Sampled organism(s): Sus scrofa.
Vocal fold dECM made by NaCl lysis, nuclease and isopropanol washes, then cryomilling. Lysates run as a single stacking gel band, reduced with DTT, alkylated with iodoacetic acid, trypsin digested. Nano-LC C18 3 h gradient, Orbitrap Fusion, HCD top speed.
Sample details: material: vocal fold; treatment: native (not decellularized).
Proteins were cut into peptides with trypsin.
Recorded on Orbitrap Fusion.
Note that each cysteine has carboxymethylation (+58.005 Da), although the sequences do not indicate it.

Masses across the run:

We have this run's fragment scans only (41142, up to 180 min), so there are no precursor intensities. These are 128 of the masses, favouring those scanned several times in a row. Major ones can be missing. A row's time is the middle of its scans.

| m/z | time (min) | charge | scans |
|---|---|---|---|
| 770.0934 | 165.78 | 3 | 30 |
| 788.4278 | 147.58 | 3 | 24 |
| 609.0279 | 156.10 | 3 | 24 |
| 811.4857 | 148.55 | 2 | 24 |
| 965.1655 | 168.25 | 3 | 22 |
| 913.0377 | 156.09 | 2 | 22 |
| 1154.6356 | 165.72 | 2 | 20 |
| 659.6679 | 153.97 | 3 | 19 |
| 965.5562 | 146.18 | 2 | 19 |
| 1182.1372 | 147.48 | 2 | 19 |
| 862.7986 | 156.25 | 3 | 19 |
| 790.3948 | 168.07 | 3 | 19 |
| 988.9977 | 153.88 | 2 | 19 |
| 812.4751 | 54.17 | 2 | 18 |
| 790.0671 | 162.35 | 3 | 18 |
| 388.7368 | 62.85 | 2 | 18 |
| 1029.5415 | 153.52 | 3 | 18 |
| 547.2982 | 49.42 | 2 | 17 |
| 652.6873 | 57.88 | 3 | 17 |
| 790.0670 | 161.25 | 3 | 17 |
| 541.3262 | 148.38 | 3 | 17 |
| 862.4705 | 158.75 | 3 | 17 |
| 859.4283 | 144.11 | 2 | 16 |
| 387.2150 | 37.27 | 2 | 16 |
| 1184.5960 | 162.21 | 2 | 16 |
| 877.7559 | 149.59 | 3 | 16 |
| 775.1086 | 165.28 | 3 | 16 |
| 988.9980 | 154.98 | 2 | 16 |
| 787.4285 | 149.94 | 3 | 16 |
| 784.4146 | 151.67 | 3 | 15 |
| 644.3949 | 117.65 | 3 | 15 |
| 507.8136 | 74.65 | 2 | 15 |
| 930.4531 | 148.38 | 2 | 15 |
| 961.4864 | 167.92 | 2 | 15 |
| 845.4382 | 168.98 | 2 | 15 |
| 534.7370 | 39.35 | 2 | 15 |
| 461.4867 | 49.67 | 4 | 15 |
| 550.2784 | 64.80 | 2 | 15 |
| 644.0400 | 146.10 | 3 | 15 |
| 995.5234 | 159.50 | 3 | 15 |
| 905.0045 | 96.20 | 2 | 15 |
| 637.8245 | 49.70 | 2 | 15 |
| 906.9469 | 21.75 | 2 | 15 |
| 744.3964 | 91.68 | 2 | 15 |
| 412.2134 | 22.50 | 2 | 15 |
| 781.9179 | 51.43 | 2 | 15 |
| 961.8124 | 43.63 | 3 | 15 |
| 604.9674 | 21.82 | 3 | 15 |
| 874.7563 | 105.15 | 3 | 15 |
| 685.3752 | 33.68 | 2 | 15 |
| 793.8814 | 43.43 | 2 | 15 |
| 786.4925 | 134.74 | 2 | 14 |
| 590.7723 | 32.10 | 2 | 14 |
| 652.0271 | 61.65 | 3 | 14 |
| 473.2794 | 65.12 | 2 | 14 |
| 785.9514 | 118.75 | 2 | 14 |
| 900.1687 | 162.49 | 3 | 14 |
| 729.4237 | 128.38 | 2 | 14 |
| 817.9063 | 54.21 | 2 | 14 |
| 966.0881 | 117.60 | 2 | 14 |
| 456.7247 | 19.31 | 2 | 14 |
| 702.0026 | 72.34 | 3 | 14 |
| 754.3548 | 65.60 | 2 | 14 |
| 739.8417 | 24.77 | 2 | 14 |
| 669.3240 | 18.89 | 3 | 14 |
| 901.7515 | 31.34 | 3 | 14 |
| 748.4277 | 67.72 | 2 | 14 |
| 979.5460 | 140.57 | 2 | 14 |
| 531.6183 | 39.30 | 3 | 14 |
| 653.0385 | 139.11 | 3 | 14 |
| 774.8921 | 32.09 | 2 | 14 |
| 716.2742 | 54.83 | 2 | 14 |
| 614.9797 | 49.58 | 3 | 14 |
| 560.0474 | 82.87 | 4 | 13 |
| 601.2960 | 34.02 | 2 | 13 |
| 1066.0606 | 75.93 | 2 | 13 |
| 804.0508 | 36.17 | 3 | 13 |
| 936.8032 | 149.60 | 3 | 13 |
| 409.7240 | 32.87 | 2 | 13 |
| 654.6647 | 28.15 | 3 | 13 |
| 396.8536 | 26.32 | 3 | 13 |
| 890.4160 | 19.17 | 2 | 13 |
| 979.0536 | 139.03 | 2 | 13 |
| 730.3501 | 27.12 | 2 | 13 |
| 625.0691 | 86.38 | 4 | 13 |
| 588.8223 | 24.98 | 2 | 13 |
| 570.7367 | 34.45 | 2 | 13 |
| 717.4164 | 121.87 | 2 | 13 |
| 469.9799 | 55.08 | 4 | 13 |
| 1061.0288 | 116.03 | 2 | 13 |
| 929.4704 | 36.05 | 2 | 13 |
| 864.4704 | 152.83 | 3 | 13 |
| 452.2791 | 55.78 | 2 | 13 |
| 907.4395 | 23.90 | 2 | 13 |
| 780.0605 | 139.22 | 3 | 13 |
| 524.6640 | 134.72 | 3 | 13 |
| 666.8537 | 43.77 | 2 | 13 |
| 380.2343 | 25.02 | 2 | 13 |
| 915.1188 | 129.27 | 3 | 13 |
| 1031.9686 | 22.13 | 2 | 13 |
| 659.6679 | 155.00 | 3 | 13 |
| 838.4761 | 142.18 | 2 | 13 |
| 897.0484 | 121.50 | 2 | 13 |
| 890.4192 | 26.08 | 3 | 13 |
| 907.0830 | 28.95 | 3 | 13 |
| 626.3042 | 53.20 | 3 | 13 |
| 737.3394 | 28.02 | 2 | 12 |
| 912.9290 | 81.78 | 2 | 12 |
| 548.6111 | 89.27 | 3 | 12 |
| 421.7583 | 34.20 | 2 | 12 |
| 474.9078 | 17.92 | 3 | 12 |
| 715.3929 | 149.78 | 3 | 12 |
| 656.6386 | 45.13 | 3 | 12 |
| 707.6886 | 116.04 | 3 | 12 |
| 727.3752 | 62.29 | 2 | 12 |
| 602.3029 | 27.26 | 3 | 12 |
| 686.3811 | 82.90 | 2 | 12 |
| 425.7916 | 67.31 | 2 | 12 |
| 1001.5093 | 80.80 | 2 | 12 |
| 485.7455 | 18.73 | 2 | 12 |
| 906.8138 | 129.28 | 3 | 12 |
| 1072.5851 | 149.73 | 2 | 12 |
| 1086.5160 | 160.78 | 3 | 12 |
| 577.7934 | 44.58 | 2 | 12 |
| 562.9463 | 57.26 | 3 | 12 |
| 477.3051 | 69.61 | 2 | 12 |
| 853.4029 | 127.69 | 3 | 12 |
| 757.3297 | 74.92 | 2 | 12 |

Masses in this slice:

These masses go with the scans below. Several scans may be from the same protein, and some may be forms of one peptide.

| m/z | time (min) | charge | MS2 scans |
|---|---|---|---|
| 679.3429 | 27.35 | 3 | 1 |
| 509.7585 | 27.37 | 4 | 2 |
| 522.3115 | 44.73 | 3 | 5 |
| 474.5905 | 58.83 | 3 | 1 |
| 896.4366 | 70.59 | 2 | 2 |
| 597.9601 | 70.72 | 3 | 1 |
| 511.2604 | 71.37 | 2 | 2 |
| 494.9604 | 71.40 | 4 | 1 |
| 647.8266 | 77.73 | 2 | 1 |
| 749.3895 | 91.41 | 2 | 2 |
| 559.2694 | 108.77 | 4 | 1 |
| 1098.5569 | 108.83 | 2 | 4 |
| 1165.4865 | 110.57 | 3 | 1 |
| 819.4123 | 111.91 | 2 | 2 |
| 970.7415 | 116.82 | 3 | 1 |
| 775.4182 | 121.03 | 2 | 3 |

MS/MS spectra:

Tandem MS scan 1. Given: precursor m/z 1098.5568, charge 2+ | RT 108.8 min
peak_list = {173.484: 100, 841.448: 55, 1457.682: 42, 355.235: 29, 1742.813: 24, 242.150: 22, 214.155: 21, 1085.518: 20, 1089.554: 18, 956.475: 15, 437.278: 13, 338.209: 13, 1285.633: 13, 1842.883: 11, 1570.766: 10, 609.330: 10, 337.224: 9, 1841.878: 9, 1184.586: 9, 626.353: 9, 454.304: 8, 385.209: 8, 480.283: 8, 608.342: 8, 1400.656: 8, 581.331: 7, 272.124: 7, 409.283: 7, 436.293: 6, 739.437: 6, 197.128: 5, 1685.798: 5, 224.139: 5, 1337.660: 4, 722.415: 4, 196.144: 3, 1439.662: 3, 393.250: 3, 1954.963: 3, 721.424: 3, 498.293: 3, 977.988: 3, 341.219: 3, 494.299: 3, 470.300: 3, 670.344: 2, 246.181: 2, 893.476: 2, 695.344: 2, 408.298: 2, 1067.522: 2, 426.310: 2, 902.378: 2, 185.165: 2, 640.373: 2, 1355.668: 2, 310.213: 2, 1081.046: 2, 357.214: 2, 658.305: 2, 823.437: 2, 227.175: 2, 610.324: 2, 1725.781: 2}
Interpreted peaks: {"246.181": "y2", "393.250": "y3", "480.283": "y4", "581.331": "y5", "841.448": "y7", "956.475": "y8", "1085.518": "y9", "1184.586": "y10", "1285.633": "y11", "1400.656": "y12", "1457.682": "y13", "1570.766": "y14", "1685.798": "y15", "1742.813": "y16", "1841.878": "y17", "1954.963": "y18", "977.988": "y18++", "242.150": "b2", "355.235": "b3", "454.304": "b4", "626.353": "b6", "739.437": "b7", "1355.668": "b13", "823.437": "y7-H2O", "1439.662": "y13-H2O", "1725.781": "y16-NH3", "224.139": "b2-H2O", "337.224": "b3-H2O", "338.209": "b3-NH3", "436.293": "b4-H2O", "437.278": "b4-NH3", "494.299": "b5-NH3", "608.342": "b6-H2O", "609.330": "b6-NH3", "721.424": "b7-H2O", "722.415": "b7-NH3", "893.476": "b9-H2O", "1337.660": "b13-H2O", "214.155": "a2", "426.310": "a4", "1089.554": "precursor-H2O++", "227.175": "int IL", "272.124": "int VGD", "385.209": "int LVGD", "695.344": "int PYTSFV", "1842.883": "y17 isotope"}
Peptide call: QILVGDIGDTVEDPYTSFVK
Confidence in the match: 0.99
Source protein: Cofilin-2 (CFL2, Q5G6V9)

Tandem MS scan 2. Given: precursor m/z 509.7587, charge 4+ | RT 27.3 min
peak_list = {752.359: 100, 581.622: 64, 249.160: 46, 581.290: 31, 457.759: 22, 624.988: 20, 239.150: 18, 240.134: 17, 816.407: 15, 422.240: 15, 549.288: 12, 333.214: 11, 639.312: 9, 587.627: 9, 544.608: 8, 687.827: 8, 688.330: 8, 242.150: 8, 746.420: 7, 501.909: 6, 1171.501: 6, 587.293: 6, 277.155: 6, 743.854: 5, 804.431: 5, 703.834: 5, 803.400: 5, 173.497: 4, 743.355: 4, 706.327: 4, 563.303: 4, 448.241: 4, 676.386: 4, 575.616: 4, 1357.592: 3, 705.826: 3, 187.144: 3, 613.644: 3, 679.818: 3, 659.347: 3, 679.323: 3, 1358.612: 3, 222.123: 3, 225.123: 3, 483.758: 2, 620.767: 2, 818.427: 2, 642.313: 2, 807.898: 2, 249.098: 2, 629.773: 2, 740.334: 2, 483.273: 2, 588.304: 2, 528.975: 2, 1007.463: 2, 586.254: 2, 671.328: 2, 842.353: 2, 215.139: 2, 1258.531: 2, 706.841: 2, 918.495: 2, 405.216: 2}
Interpreted peaks: {"333.214": "y3", "448.241": "y4", "549.288": "y5", "1007.463": "y9", "639.312": "y11++", "703.834": "y12++", "752.359": "y13++", "501.909": "y13+++", "816.407": "y14++", "544.608": "y14+++", "587.293": "y15+++", "624.988": "y16+++", "277.155": "b2", "405.216": "b3", "687.827": "b11++", "743.355": "y13-H2O++", "807.898": "y14-NH3++", "249.160": "a2", "187.144": "int IT-CO", "215.139": "int IT", "242.150": "int IQ", "587.627": "y15+++ isotope", "688.330": "b11++ isotope", "743.854": "y13-H2O++ isotope"}
Peptide call: YIQKPENRPCSITDSVK
Confidence in the match: 0.99
Source protein: ABI family member 3 binding protein (ABI3BP, A0A8D1C1Z1)

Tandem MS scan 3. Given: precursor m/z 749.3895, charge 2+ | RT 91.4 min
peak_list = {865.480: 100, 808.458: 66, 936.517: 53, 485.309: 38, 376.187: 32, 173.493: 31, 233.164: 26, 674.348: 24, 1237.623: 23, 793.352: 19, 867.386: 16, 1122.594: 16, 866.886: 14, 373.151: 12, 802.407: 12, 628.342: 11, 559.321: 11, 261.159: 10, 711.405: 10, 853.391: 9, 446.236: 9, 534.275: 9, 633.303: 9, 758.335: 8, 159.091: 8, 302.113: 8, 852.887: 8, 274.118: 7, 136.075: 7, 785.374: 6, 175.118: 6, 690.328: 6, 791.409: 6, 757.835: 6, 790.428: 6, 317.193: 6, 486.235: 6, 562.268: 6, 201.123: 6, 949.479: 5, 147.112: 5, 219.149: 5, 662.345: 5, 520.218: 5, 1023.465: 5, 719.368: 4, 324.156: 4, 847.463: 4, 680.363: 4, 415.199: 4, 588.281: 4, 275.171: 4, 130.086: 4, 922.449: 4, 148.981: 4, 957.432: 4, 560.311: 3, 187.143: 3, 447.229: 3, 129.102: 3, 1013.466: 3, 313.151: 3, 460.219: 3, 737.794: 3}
Interpreted peaks: {"147.112": "y1", "275.171": "y2", "485.309": "y4", "711.405": "y6", "808.458": "y7", "865.480": "y8", "936.517": "y9", "1122.594": "y10", "1237.623": "y11", "261.159": "b2", "376.187": "b3", "562.268": "b4", "633.303": "b5", "690.328": "b6", "1013.466": "b9", "129.102": "y1-H2O", "130.086": "y1-NH3", "847.463": "y8-H2O", "233.164": "a2", "534.275": "a4", "274.118": "int DW-CO", "302.113": "int DW", "324.156": "int PPE", "373.151": "int DWA", "415.199": "int LDW", "486.235": "int LDWA", "159.091": "imm W"}
Peptide call: FLDWAGPPEPLQK
Confidence in the match: 0.99
Source protein: Lactotransferrin (LTF, P14632)

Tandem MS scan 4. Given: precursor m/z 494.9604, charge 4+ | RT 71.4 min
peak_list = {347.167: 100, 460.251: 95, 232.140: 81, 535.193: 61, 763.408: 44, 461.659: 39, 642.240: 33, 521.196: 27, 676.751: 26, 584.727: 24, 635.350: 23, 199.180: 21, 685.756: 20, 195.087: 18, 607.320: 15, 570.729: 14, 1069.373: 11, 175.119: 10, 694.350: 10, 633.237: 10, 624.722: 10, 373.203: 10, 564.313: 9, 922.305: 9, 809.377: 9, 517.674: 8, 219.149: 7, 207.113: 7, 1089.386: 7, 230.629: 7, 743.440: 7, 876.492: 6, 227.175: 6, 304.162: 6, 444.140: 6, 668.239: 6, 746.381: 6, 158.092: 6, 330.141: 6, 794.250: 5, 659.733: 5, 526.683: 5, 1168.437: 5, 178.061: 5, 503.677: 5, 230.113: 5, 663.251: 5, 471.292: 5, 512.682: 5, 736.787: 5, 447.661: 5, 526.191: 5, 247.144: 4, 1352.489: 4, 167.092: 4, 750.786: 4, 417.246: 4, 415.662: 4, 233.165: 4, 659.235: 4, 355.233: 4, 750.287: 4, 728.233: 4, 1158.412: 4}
Interpreted peaks: {"175.119": "y1", "232.140": "y2", "347.167": "y3", "460.251": "y4", "230.629": "y4++", "607.320": "y5", "304.162": "y5++", "694.350": "y6", "809.377": "y7", "195.087": "b2", "633.237": "b6", "794.250": "b7", "922.305": "b8", "461.659": "b8++", "1069.373": "b9", "535.193": "b9++", "1168.437": "b10", "584.727": "b10++", "642.240": "b11++", "685.756": "b12++", "158.092": "y1-NH3", "330.141": "y3-NH3", "526.191": "b9-H2O++", "526.683": "b9-NH3++", "1352.489": "b12-H2O", "676.751": "b12-H2O++", "750.287": "b13-H2O++", "167.092": "a2", "219.149": "int FV-CO", "247.144": "int FV", "750.786": "b13-H2O++ isotope"}
Peptide call: GHGEDHCQFVDSFLDGR
Confidence in the match: 0.99
Source protein: ABI family member 3 binding protein (ABI3BP, A0A8D1C1Z1)

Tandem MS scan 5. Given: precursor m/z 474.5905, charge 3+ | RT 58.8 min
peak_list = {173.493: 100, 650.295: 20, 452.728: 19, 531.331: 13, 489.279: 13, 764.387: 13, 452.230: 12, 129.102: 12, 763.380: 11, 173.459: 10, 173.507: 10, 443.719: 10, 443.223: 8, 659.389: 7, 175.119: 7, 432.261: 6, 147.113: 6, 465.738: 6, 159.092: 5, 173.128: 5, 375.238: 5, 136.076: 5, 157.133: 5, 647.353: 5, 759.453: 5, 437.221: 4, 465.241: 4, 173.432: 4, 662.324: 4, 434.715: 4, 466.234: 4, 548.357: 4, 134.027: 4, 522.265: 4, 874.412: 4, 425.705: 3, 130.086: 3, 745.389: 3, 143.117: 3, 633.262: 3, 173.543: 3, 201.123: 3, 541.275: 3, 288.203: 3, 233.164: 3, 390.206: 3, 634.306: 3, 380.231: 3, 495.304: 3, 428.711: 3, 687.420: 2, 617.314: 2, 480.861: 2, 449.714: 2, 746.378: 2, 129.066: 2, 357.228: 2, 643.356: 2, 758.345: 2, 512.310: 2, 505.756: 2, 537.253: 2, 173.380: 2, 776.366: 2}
Interpreted peaks: {"175.119": "y1", "288.203": "y2", "489.279": "y4", "650.295": "y5", "763.380": "y6", "375.238": "b3", "432.261": "b4", "531.331": "b5", "659.389": "b6", "633.262": "y5-NH3", "874.412": "y7-NH3", "437.221": "y7-H2O++", "357.228": "b3-H2O"}
Peptide call: KFVGVQLCNSLR
Confidence in the match: 0.99
Source protein: ABI family member 3 binding protein (ABI3BP, A0A8D1C1Z1)

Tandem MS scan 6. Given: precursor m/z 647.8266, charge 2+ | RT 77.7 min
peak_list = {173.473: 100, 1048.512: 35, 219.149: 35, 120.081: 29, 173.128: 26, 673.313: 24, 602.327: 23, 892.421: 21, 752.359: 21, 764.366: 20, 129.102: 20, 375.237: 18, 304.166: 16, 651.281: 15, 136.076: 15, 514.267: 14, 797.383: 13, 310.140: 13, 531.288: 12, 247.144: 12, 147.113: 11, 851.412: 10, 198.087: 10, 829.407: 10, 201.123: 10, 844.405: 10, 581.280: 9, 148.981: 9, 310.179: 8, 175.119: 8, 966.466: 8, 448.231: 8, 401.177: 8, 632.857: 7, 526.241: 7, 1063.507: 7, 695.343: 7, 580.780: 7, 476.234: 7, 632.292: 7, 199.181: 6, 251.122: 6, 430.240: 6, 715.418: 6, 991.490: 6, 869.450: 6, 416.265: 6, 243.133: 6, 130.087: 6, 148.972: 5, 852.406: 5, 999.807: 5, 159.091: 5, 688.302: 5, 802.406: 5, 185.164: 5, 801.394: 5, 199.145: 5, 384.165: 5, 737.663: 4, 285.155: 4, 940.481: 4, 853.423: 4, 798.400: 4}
Interpreted peaks: {"175.119": "y1", "375.237": "y3", "651.281": "y5", "764.366": "y6", "892.421": "y7", "991.490": "y8", "1048.512": "y9", "247.144": "b2", "304.166": "b3", "531.288": "b5", "514.267": "b5-NH3", "219.149": "a2", "285.155": "int GVQ", "120.081": "imm F"}
Peptide call: FVGVQLCN(deam)SLR
Confidence in the match: 0.99
Source protein: ABI family member 3 binding protein (ABI3BP, A0A8D1C1Z1)

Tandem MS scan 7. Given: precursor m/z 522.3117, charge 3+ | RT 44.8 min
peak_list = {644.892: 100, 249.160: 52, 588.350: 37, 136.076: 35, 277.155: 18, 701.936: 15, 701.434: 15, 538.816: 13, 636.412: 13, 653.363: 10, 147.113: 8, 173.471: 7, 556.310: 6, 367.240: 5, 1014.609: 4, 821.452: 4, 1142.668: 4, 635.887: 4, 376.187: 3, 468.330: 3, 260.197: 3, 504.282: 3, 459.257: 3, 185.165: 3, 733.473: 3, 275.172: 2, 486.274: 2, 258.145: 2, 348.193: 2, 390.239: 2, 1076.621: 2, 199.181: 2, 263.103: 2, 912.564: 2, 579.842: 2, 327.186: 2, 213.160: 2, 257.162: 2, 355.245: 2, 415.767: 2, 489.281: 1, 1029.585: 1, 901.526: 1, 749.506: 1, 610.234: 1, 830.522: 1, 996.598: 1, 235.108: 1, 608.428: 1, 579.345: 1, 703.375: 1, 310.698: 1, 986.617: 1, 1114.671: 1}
Interpreted peaks: {"147.113": "y1", "275.172": "y2", "459.257": "y4", "556.310": "y5", "653.363": "y6", "327.186": "y6++", "821.452": "y8", "489.281": "y9++", "1076.621": "y10", "538.816": "y10++", "588.350": "y11++", "644.892": "y12++", "701.434": "y13++", "277.155": "b2", "390.239": "b3", "912.564": "b8", "257.162": "y2-H2O", "258.145": "y2-NH3", "579.345": "y11-H2O++", "579.842": "y11-NH3++", "635.887": "y12-H2O++", "249.160": "a2", "185.165": "int IV-CO", "213.160": "int IV", "355.245": "int VVR", "468.330": "int IVVR", "136.076": "imm Y", "701.936": "y13++ isotope"}
Peptide call: YLIVVRPAPPPSQK
Confidence in the match: 0.99
Source protein: ABI family member 3 binding protein (ABI3BP, A0A8D1C1Z1)

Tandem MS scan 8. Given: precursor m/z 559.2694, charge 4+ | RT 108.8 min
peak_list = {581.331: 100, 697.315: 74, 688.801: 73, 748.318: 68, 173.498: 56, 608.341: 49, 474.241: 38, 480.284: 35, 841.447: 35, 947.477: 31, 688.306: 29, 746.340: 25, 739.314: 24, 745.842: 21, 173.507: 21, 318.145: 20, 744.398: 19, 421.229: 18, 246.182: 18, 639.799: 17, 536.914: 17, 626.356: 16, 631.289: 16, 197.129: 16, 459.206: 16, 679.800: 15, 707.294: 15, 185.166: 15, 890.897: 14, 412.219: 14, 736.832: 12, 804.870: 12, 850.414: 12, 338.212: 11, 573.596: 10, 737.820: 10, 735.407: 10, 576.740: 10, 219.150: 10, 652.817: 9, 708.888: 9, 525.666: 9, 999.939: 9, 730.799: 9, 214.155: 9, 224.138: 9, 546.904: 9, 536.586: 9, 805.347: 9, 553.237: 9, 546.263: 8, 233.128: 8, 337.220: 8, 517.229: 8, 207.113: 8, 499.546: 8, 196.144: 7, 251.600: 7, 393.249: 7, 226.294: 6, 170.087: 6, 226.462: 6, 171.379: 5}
Interpreted peaks: {"246.182": "y2", "393.249": "y3", "197.129": "y3++", "480.284": "y4", "581.331": "y5", "744.398": "y6", "841.447": "y7", "421.229": "y7++", "748.318": "y13++", "804.870": "y14++", "890.897": "y16++", "626.356": "b6", "412.219": "y7-H2O++", "739.314": "y13-H2O++", "224.138": "b2-H2O", "337.220": "b3-H2O", "338.212": "b3-NH3", "608.341": "b6-H2O", "214.155": "a2"}
Peptide call: QILVGDIGDTVEDPYTSFVK plus a calcium ion in place of two protons (+37.947 Da), site not determined
Confidence in the match: 0.40
Source protein: Cofilin-2 (CFL2, Q5G6V9), if the peptide is right

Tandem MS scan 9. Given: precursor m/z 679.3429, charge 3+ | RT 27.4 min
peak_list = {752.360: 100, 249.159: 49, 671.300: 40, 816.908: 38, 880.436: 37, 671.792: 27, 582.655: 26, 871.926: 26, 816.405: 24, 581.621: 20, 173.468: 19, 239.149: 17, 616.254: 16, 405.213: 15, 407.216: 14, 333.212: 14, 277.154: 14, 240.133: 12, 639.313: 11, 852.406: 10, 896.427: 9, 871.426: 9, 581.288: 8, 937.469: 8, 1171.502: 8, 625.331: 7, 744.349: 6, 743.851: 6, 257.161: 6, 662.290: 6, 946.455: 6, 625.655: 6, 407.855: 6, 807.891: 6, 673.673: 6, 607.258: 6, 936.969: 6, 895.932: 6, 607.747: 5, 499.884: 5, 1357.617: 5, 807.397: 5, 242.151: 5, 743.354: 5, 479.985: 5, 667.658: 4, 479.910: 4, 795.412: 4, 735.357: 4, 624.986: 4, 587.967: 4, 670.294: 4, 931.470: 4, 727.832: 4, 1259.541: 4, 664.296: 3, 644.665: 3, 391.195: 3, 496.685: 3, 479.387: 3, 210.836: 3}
The same neutral mass as scan 2, at another charge and at about the same time. The peaks in common include that scan's b2, b3, y3, y11++, y13++, y14++ and y16+++.
Interpreted peaks: {"333.212": "y3", "639.313": "y11++", "752.360": "y13++", "816.405": "y14++", "880.436": "y15++", "936.969": "y16++", "624.986": "y16+++", "277.154": "b2", "405.213": "b3", "852.406": "b14++", "895.932": "b15++", "743.354": "y13-H2O++", "743.851": "y13-NH3++", "807.397": "y14-H2O++", "807.891": "y14-NH3++", "871.426": "y15-H2O++", "871.926": "y15-NH3++", "1357.617": "b11-NH3", "735.357": "b12-H2O++", "249.159": "a2", "673.673": "precursor-NH3+++", "242.151": "int IQ", "257.161": "int QK", "744.349": "y13-NH3++ isotope", "816.908": "y14++ isotope", "896.427": "b15++ isotope", "937.469": "y16++ isotope"}
Peptide call: YIQKPENRPCSITDSVK
Confidence in the match: 0.90
Source protein: ABI family member 3 binding protein (ABI3BP, A0A8D1C1Z1)

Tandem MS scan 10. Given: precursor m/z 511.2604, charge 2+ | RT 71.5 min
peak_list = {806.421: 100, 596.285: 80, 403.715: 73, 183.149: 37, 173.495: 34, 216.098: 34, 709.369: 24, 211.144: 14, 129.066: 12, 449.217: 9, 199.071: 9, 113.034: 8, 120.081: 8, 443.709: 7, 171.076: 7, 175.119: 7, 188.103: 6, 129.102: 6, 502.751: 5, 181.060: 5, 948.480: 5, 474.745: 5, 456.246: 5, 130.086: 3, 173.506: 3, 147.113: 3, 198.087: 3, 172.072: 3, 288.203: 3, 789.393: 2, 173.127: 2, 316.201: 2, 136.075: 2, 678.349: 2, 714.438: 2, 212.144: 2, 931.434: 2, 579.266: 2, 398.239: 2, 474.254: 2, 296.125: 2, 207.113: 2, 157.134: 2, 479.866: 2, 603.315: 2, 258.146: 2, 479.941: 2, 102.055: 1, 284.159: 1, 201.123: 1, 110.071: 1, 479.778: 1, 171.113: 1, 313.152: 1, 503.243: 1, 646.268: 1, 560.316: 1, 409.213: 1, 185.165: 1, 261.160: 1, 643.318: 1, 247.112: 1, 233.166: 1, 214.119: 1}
Interpreted peaks: {"175.119": "y1", "288.203": "y2", "449.217": "y3", "596.285": "y4", "709.369": "y5", "806.421": "y6", "403.715": "y6++", "216.098": "b2", "313.152": "b3", "789.393": "y6-NH3", "198.087": "b2-H2O", "199.071": "b2-NH3", "296.125": "b3-NH3", "188.103": "a2", "502.751": "precursor-NH3++", "183.149": "int PI-CO", "211.144": "int PI", "233.166": "int IF-CO", "261.160": "int IF", "120.081": "imm F"}
Peptide call: TNPIFCIR
Confidence in the match: 0.99
Source protein: a variant or close relative of Lactotransferrin (LTF, P14632)

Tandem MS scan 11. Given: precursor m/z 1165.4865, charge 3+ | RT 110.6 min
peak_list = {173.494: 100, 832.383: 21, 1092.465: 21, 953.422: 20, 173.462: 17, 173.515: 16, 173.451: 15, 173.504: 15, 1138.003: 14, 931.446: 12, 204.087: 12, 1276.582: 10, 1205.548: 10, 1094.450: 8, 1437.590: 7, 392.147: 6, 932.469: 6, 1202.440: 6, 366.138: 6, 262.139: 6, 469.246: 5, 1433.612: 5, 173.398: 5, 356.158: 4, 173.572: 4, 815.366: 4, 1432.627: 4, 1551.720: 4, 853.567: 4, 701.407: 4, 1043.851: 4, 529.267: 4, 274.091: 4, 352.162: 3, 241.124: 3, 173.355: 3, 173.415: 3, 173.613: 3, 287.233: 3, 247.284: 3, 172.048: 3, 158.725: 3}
Interpreted peaks: {"262.139": "y2", "832.383": "y8", "931.446": "y9", "1092.465": "y10", "1205.548": "y11", "1276.582": "y12", "1437.590": "y13", "953.422": "y18++", "1138.003": "y22++", "392.147": "b3", "529.267": "y5-NH3", "815.366": "y8-NH3", "1202.440": "b10-H2O", "356.158": "int PGSN"}
Peptide call: FDEFFSQSCAPGSQPGSNLCALCVGNDQGVDK
Confidence in the match: 0.90
Source protein: Lactotransferrin (LTF, P14632)

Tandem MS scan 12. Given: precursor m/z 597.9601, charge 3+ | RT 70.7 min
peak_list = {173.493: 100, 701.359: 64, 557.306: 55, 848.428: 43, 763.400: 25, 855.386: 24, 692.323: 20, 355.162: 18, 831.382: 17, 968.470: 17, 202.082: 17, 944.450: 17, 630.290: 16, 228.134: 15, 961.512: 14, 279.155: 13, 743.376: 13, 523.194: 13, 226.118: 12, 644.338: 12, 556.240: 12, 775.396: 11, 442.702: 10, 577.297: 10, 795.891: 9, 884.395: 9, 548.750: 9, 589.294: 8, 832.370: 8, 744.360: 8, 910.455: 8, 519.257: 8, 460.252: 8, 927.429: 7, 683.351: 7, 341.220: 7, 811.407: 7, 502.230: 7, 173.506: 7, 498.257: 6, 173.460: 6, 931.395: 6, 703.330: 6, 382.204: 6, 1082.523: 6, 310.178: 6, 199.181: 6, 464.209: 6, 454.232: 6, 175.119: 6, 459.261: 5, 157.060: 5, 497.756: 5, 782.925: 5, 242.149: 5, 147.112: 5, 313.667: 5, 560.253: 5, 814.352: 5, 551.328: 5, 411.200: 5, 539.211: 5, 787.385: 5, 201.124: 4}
Interpreted peaks: {"147.112": "y1", "460.252": "y4", "557.306": "y5", "279.155": "y5++", "644.338": "y6", "701.359": "y7", "848.428": "y8", "961.512": "y9", "683.351": "y12++", "202.082": "b2", "556.240": "b5", "944.450": "b8", "313.667": "y6-H2O++", "787.385": "y14-NH3++", "539.211": "b5-NH3", "927.429": "b8-NH3", "355.162": "int PQE", "411.200": "int PGQQ", "502.230": "int PQEF", "630.290": "int PQEFQ", "743.376": "int PQEFQL"}
Peptide call: SNPQEFQLFGSPGQQK
Confidence in the match: 0.99
Source protein: Lactotransferrin (LTF, P14632)

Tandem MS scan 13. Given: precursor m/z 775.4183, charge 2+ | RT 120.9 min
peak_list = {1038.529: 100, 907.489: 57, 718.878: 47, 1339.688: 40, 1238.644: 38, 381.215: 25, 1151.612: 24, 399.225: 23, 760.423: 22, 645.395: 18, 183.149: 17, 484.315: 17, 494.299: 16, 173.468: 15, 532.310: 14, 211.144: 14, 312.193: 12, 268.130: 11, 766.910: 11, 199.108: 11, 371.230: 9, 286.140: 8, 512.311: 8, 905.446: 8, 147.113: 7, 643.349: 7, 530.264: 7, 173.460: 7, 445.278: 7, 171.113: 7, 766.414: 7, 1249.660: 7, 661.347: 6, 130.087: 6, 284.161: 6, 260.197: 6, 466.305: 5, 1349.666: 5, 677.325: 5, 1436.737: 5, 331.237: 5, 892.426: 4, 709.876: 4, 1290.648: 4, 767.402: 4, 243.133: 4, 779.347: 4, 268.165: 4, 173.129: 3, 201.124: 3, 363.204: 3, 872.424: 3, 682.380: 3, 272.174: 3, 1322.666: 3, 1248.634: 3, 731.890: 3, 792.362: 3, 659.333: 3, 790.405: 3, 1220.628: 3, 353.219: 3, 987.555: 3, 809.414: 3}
Interpreted peaks: {"147.113": "y1", "260.197": "y2", "331.237": "y3", "445.278": "y4", "532.310": "y5", "645.395": "y6", "760.423": "y7", "907.489": "y8", "1038.529": "y9", "1151.612": "y10", "1238.644": "y11", "1339.688": "y12", "1436.737": "y13", "718.878": "y13++", "211.144": "b2", "312.193": "b3", "399.225": "b4", "512.311": "b5", "643.349": "b6", "905.446": "b8", "1290.648": "b12", "130.087": "y1-NH3", "1220.628": "y11-H2O", "1322.666": "y12-NH3", "661.347": "y12-H2O++", "709.876": "y13-H2O++", "381.215": "b4-H2O", "494.299": "b5-H2O", "183.149": "a2", "371.230": "a4", "484.315": "a5", "766.414": "precursor-H2O++", "766.910": "precursor-NH3++", "171.113": "int PT-CO", "173.129": "int SI-CO", "199.108": "int PT", "201.124": "int SI", "268.130": "int PTS-H2O", "286.140": "int PTS", "530.264": "int PTSIM"}
Peptide call: LPTSIMFDISNALK
Confidence in the match: 0.99
Source protein: ABI family member 3 binding protein (ABI3BP, A0A8D1C1Z1)

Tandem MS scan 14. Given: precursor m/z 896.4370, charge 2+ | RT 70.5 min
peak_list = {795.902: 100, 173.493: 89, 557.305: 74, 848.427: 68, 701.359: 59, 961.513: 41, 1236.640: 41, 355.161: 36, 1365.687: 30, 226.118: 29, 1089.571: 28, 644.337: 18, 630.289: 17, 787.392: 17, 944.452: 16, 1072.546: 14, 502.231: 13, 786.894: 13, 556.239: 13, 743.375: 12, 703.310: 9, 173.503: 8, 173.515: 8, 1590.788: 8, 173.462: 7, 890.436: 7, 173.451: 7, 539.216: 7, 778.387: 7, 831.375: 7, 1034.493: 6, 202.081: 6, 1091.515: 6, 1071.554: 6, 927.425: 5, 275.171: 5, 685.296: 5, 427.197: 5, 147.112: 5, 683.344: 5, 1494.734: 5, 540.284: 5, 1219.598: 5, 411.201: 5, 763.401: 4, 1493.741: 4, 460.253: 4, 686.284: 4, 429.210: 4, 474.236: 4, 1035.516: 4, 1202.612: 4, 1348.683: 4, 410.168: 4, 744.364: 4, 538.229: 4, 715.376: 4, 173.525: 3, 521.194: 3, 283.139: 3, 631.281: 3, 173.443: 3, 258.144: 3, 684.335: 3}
The same neutral mass as scan 12, at another charge and at about the same time. The peaks in common include scan 12's y1, y4, y5, y6, y7, y8, y9 and y12++.
Interpreted peaks: {"147.112": "y1", "275.171": "y2", "460.253": "y4", "557.305": "y5", "644.337": "y6", "701.359": "y7", "848.427": "y8", "961.513": "y9", "1089.571": "y10", "1236.640": "y11", "1365.687": "y12", "683.344": "y12++", "1493.741": "y13", "1590.788": "y14", "795.902": "y14++", "202.081": "b2", "427.197": "b4", "556.239": "b5", "703.310": "b6", "831.375": "b7", "944.452": "b8", "1091.515": "b9", "258.144": "y2-NH3", "540.284": "y5-NH3", "684.335": "y7-NH3", "1071.554": "y10-H2O", "1072.546": "y10-NH3", "1219.598": "y11-NH3", "786.894": "y14-H2O++", "787.392": "y14-NH3++", "410.168": "b4-NH3", "538.229": "b5-H2O", "539.216": "b5-NH3", "685.296": "b6-H2O", "686.284": "b6-NH3", "927.425": "b8-NH3", "226.118": "int PQ", "283.139": "int PGQ", "355.161": "int PQE", "411.201": "int PGQQ", "502.231": "int PQEF", "630.289": "int PQEFQ", "743.375": "int PQEFQL", "1494.734": "y13 isotope"}
Peptide call: SNPQEFQLFGSPGQQK
Confidence in the match: 0.99
Source protein: Lactotransferrin (LTF, P14632)

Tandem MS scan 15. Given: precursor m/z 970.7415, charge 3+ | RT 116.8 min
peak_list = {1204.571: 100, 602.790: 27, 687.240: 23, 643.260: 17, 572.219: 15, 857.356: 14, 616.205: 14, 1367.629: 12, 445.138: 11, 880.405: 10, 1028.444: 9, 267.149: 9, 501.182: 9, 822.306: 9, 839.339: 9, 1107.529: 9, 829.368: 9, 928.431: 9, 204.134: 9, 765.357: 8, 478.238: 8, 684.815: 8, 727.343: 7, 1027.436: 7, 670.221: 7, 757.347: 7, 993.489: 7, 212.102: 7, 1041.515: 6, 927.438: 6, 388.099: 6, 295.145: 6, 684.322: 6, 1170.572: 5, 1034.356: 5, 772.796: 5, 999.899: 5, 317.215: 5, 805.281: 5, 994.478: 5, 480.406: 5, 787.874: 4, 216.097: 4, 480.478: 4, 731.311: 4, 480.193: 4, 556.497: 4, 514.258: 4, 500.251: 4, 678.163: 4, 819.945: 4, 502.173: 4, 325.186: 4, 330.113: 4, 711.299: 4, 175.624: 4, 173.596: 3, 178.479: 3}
Interpreted peaks: {"204.134": "y2", "317.215": "y3", "478.238": "y4", "880.405": "y7", "993.489": "y8", "1107.529": "y9", "1204.571": "y10", "602.790": "y10++", "1367.629": "y11", "684.322": "y11++", "1027.436": "y18++", "295.145": "b2", "857.356": "b7", "839.339": "b7-H2O", "267.149": "a2", "212.102": "int PN", "216.097": "int SQ", "325.186": "int PNL", "330.113": "int PCA", "445.138": "int PCAD", "616.205": "int PCADGN", "727.343": "int PNLCQL"}
Peptide call: FFSQSCVPCADGNAYPNLCQLCIGK
Confidence in the match: 0.90
Source protein: Lactotransferrin (LTF, P14632)

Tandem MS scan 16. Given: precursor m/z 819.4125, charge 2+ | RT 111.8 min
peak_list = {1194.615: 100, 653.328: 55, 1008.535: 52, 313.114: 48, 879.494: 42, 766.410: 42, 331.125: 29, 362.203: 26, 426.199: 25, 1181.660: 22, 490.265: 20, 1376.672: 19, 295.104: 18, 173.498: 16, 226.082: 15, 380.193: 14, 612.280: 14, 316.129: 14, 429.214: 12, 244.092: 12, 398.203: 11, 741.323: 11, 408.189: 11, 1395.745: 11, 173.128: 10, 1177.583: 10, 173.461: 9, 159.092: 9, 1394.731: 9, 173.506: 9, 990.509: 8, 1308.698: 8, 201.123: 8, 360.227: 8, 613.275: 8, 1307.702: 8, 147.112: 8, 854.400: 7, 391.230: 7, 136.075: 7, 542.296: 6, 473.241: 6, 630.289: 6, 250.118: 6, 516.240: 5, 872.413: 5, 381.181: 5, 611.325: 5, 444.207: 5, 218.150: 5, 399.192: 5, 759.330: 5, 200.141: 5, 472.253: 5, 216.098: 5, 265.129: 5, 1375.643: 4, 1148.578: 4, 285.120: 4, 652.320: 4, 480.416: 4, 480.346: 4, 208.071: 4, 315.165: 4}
Interpreted peaks: {"147.112": "y1", "362.203": "y3", "490.265": "y4", "653.328": "y5", "766.410": "y6", "879.494": "y7", "1008.535": "y8", "1194.615": "y9", "1307.702": "y10", "1394.731": "y11", "244.092": "b2", "331.125": "b3", "444.207": "b4", "630.289": "b5", "759.330": "b6", "872.413": "b7", "472.253": "y4-H2O", "1177.583": "y9-NH3", "226.082": "b2-H2O", "313.114": "b3-H2O", "426.199": "b4-H2O", "612.280": "b5-H2O", "741.323": "b6-H2O", "854.400": "b7-H2O", "216.098": "a2", "173.128": "int SI-CO", "201.123": "int SI", "315.165": "int NSI", "316.129": "int WE", "429.214": "int IWE", "542.296": "int IWEL", "136.075": "imm Y", "159.092": "imm W", "1308.698": "y10 isotope", "1395.745": "y11 isotope"}
Peptide call: ENSIWELLYQSQK
Confidence in the match: 0.99
Source protein: Lactotransferrin (LTF, P14632)

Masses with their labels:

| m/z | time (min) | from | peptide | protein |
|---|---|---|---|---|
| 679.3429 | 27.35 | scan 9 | YIQKPENRPCSITDSVK | ABI3BP |
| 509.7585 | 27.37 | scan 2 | YIQKPENRPCSITDSVK | ABI3BP |
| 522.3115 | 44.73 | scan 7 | YLIVVRPAPPPSQK | ABI3BP |
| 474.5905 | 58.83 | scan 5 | KFVGVQLCNSLR | ABI3BP |
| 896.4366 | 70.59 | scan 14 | SNPQEFQLFGSPGQQK | LTF |
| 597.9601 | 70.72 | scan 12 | SNPQEFQLFGSPGQQK | LTF |
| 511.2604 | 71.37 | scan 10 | TNPIFCIR | a variant or close relative of LTF |
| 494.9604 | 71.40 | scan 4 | GHGEDHCQFVDSFLDGR | ABI3BP |
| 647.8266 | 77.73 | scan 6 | FVGVQLCN(deam)SLR | ABI3BP |
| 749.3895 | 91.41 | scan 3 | FLDWAGPPEPLQK | LTF |
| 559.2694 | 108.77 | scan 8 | QILVGDIGDTVEDPYTSFVK with a calcium ion in place of two protons (+37.947 Da); the site is not settled (only a guess) | CFL2, if the peptide is right |
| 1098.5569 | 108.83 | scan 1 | QILVGDIGDTVEDPYTSFVK | CFL2 |
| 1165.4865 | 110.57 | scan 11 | FDEFFSQSCAPGSQPGSNLCALCVGNDQGVDK | LTF |
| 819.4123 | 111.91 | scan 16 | ENSIWELLYQSQK | LTF |
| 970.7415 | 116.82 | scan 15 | FFSQSCVPCADGNAYPNLCQLCIGK | LTF |
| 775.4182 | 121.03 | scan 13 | LPTSIMFDISNALK | ABI3BP |

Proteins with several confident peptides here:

- Scans 2, 4, 5, 6, 7, 9 and 13: 6 peptides of ABI family member 3 binding protein (ABI3BP, A0A8D1C1Z1). These scans cover residues 92-105, 288-301, 1398-1414, 1568-1579 and 1600-1616 of its 1668 residues.
- Scans 3, 10, 11, 12, 14, 15 and 16: 6 peptides of Lactotransferrin (LTF, P14632) or of its close relatives.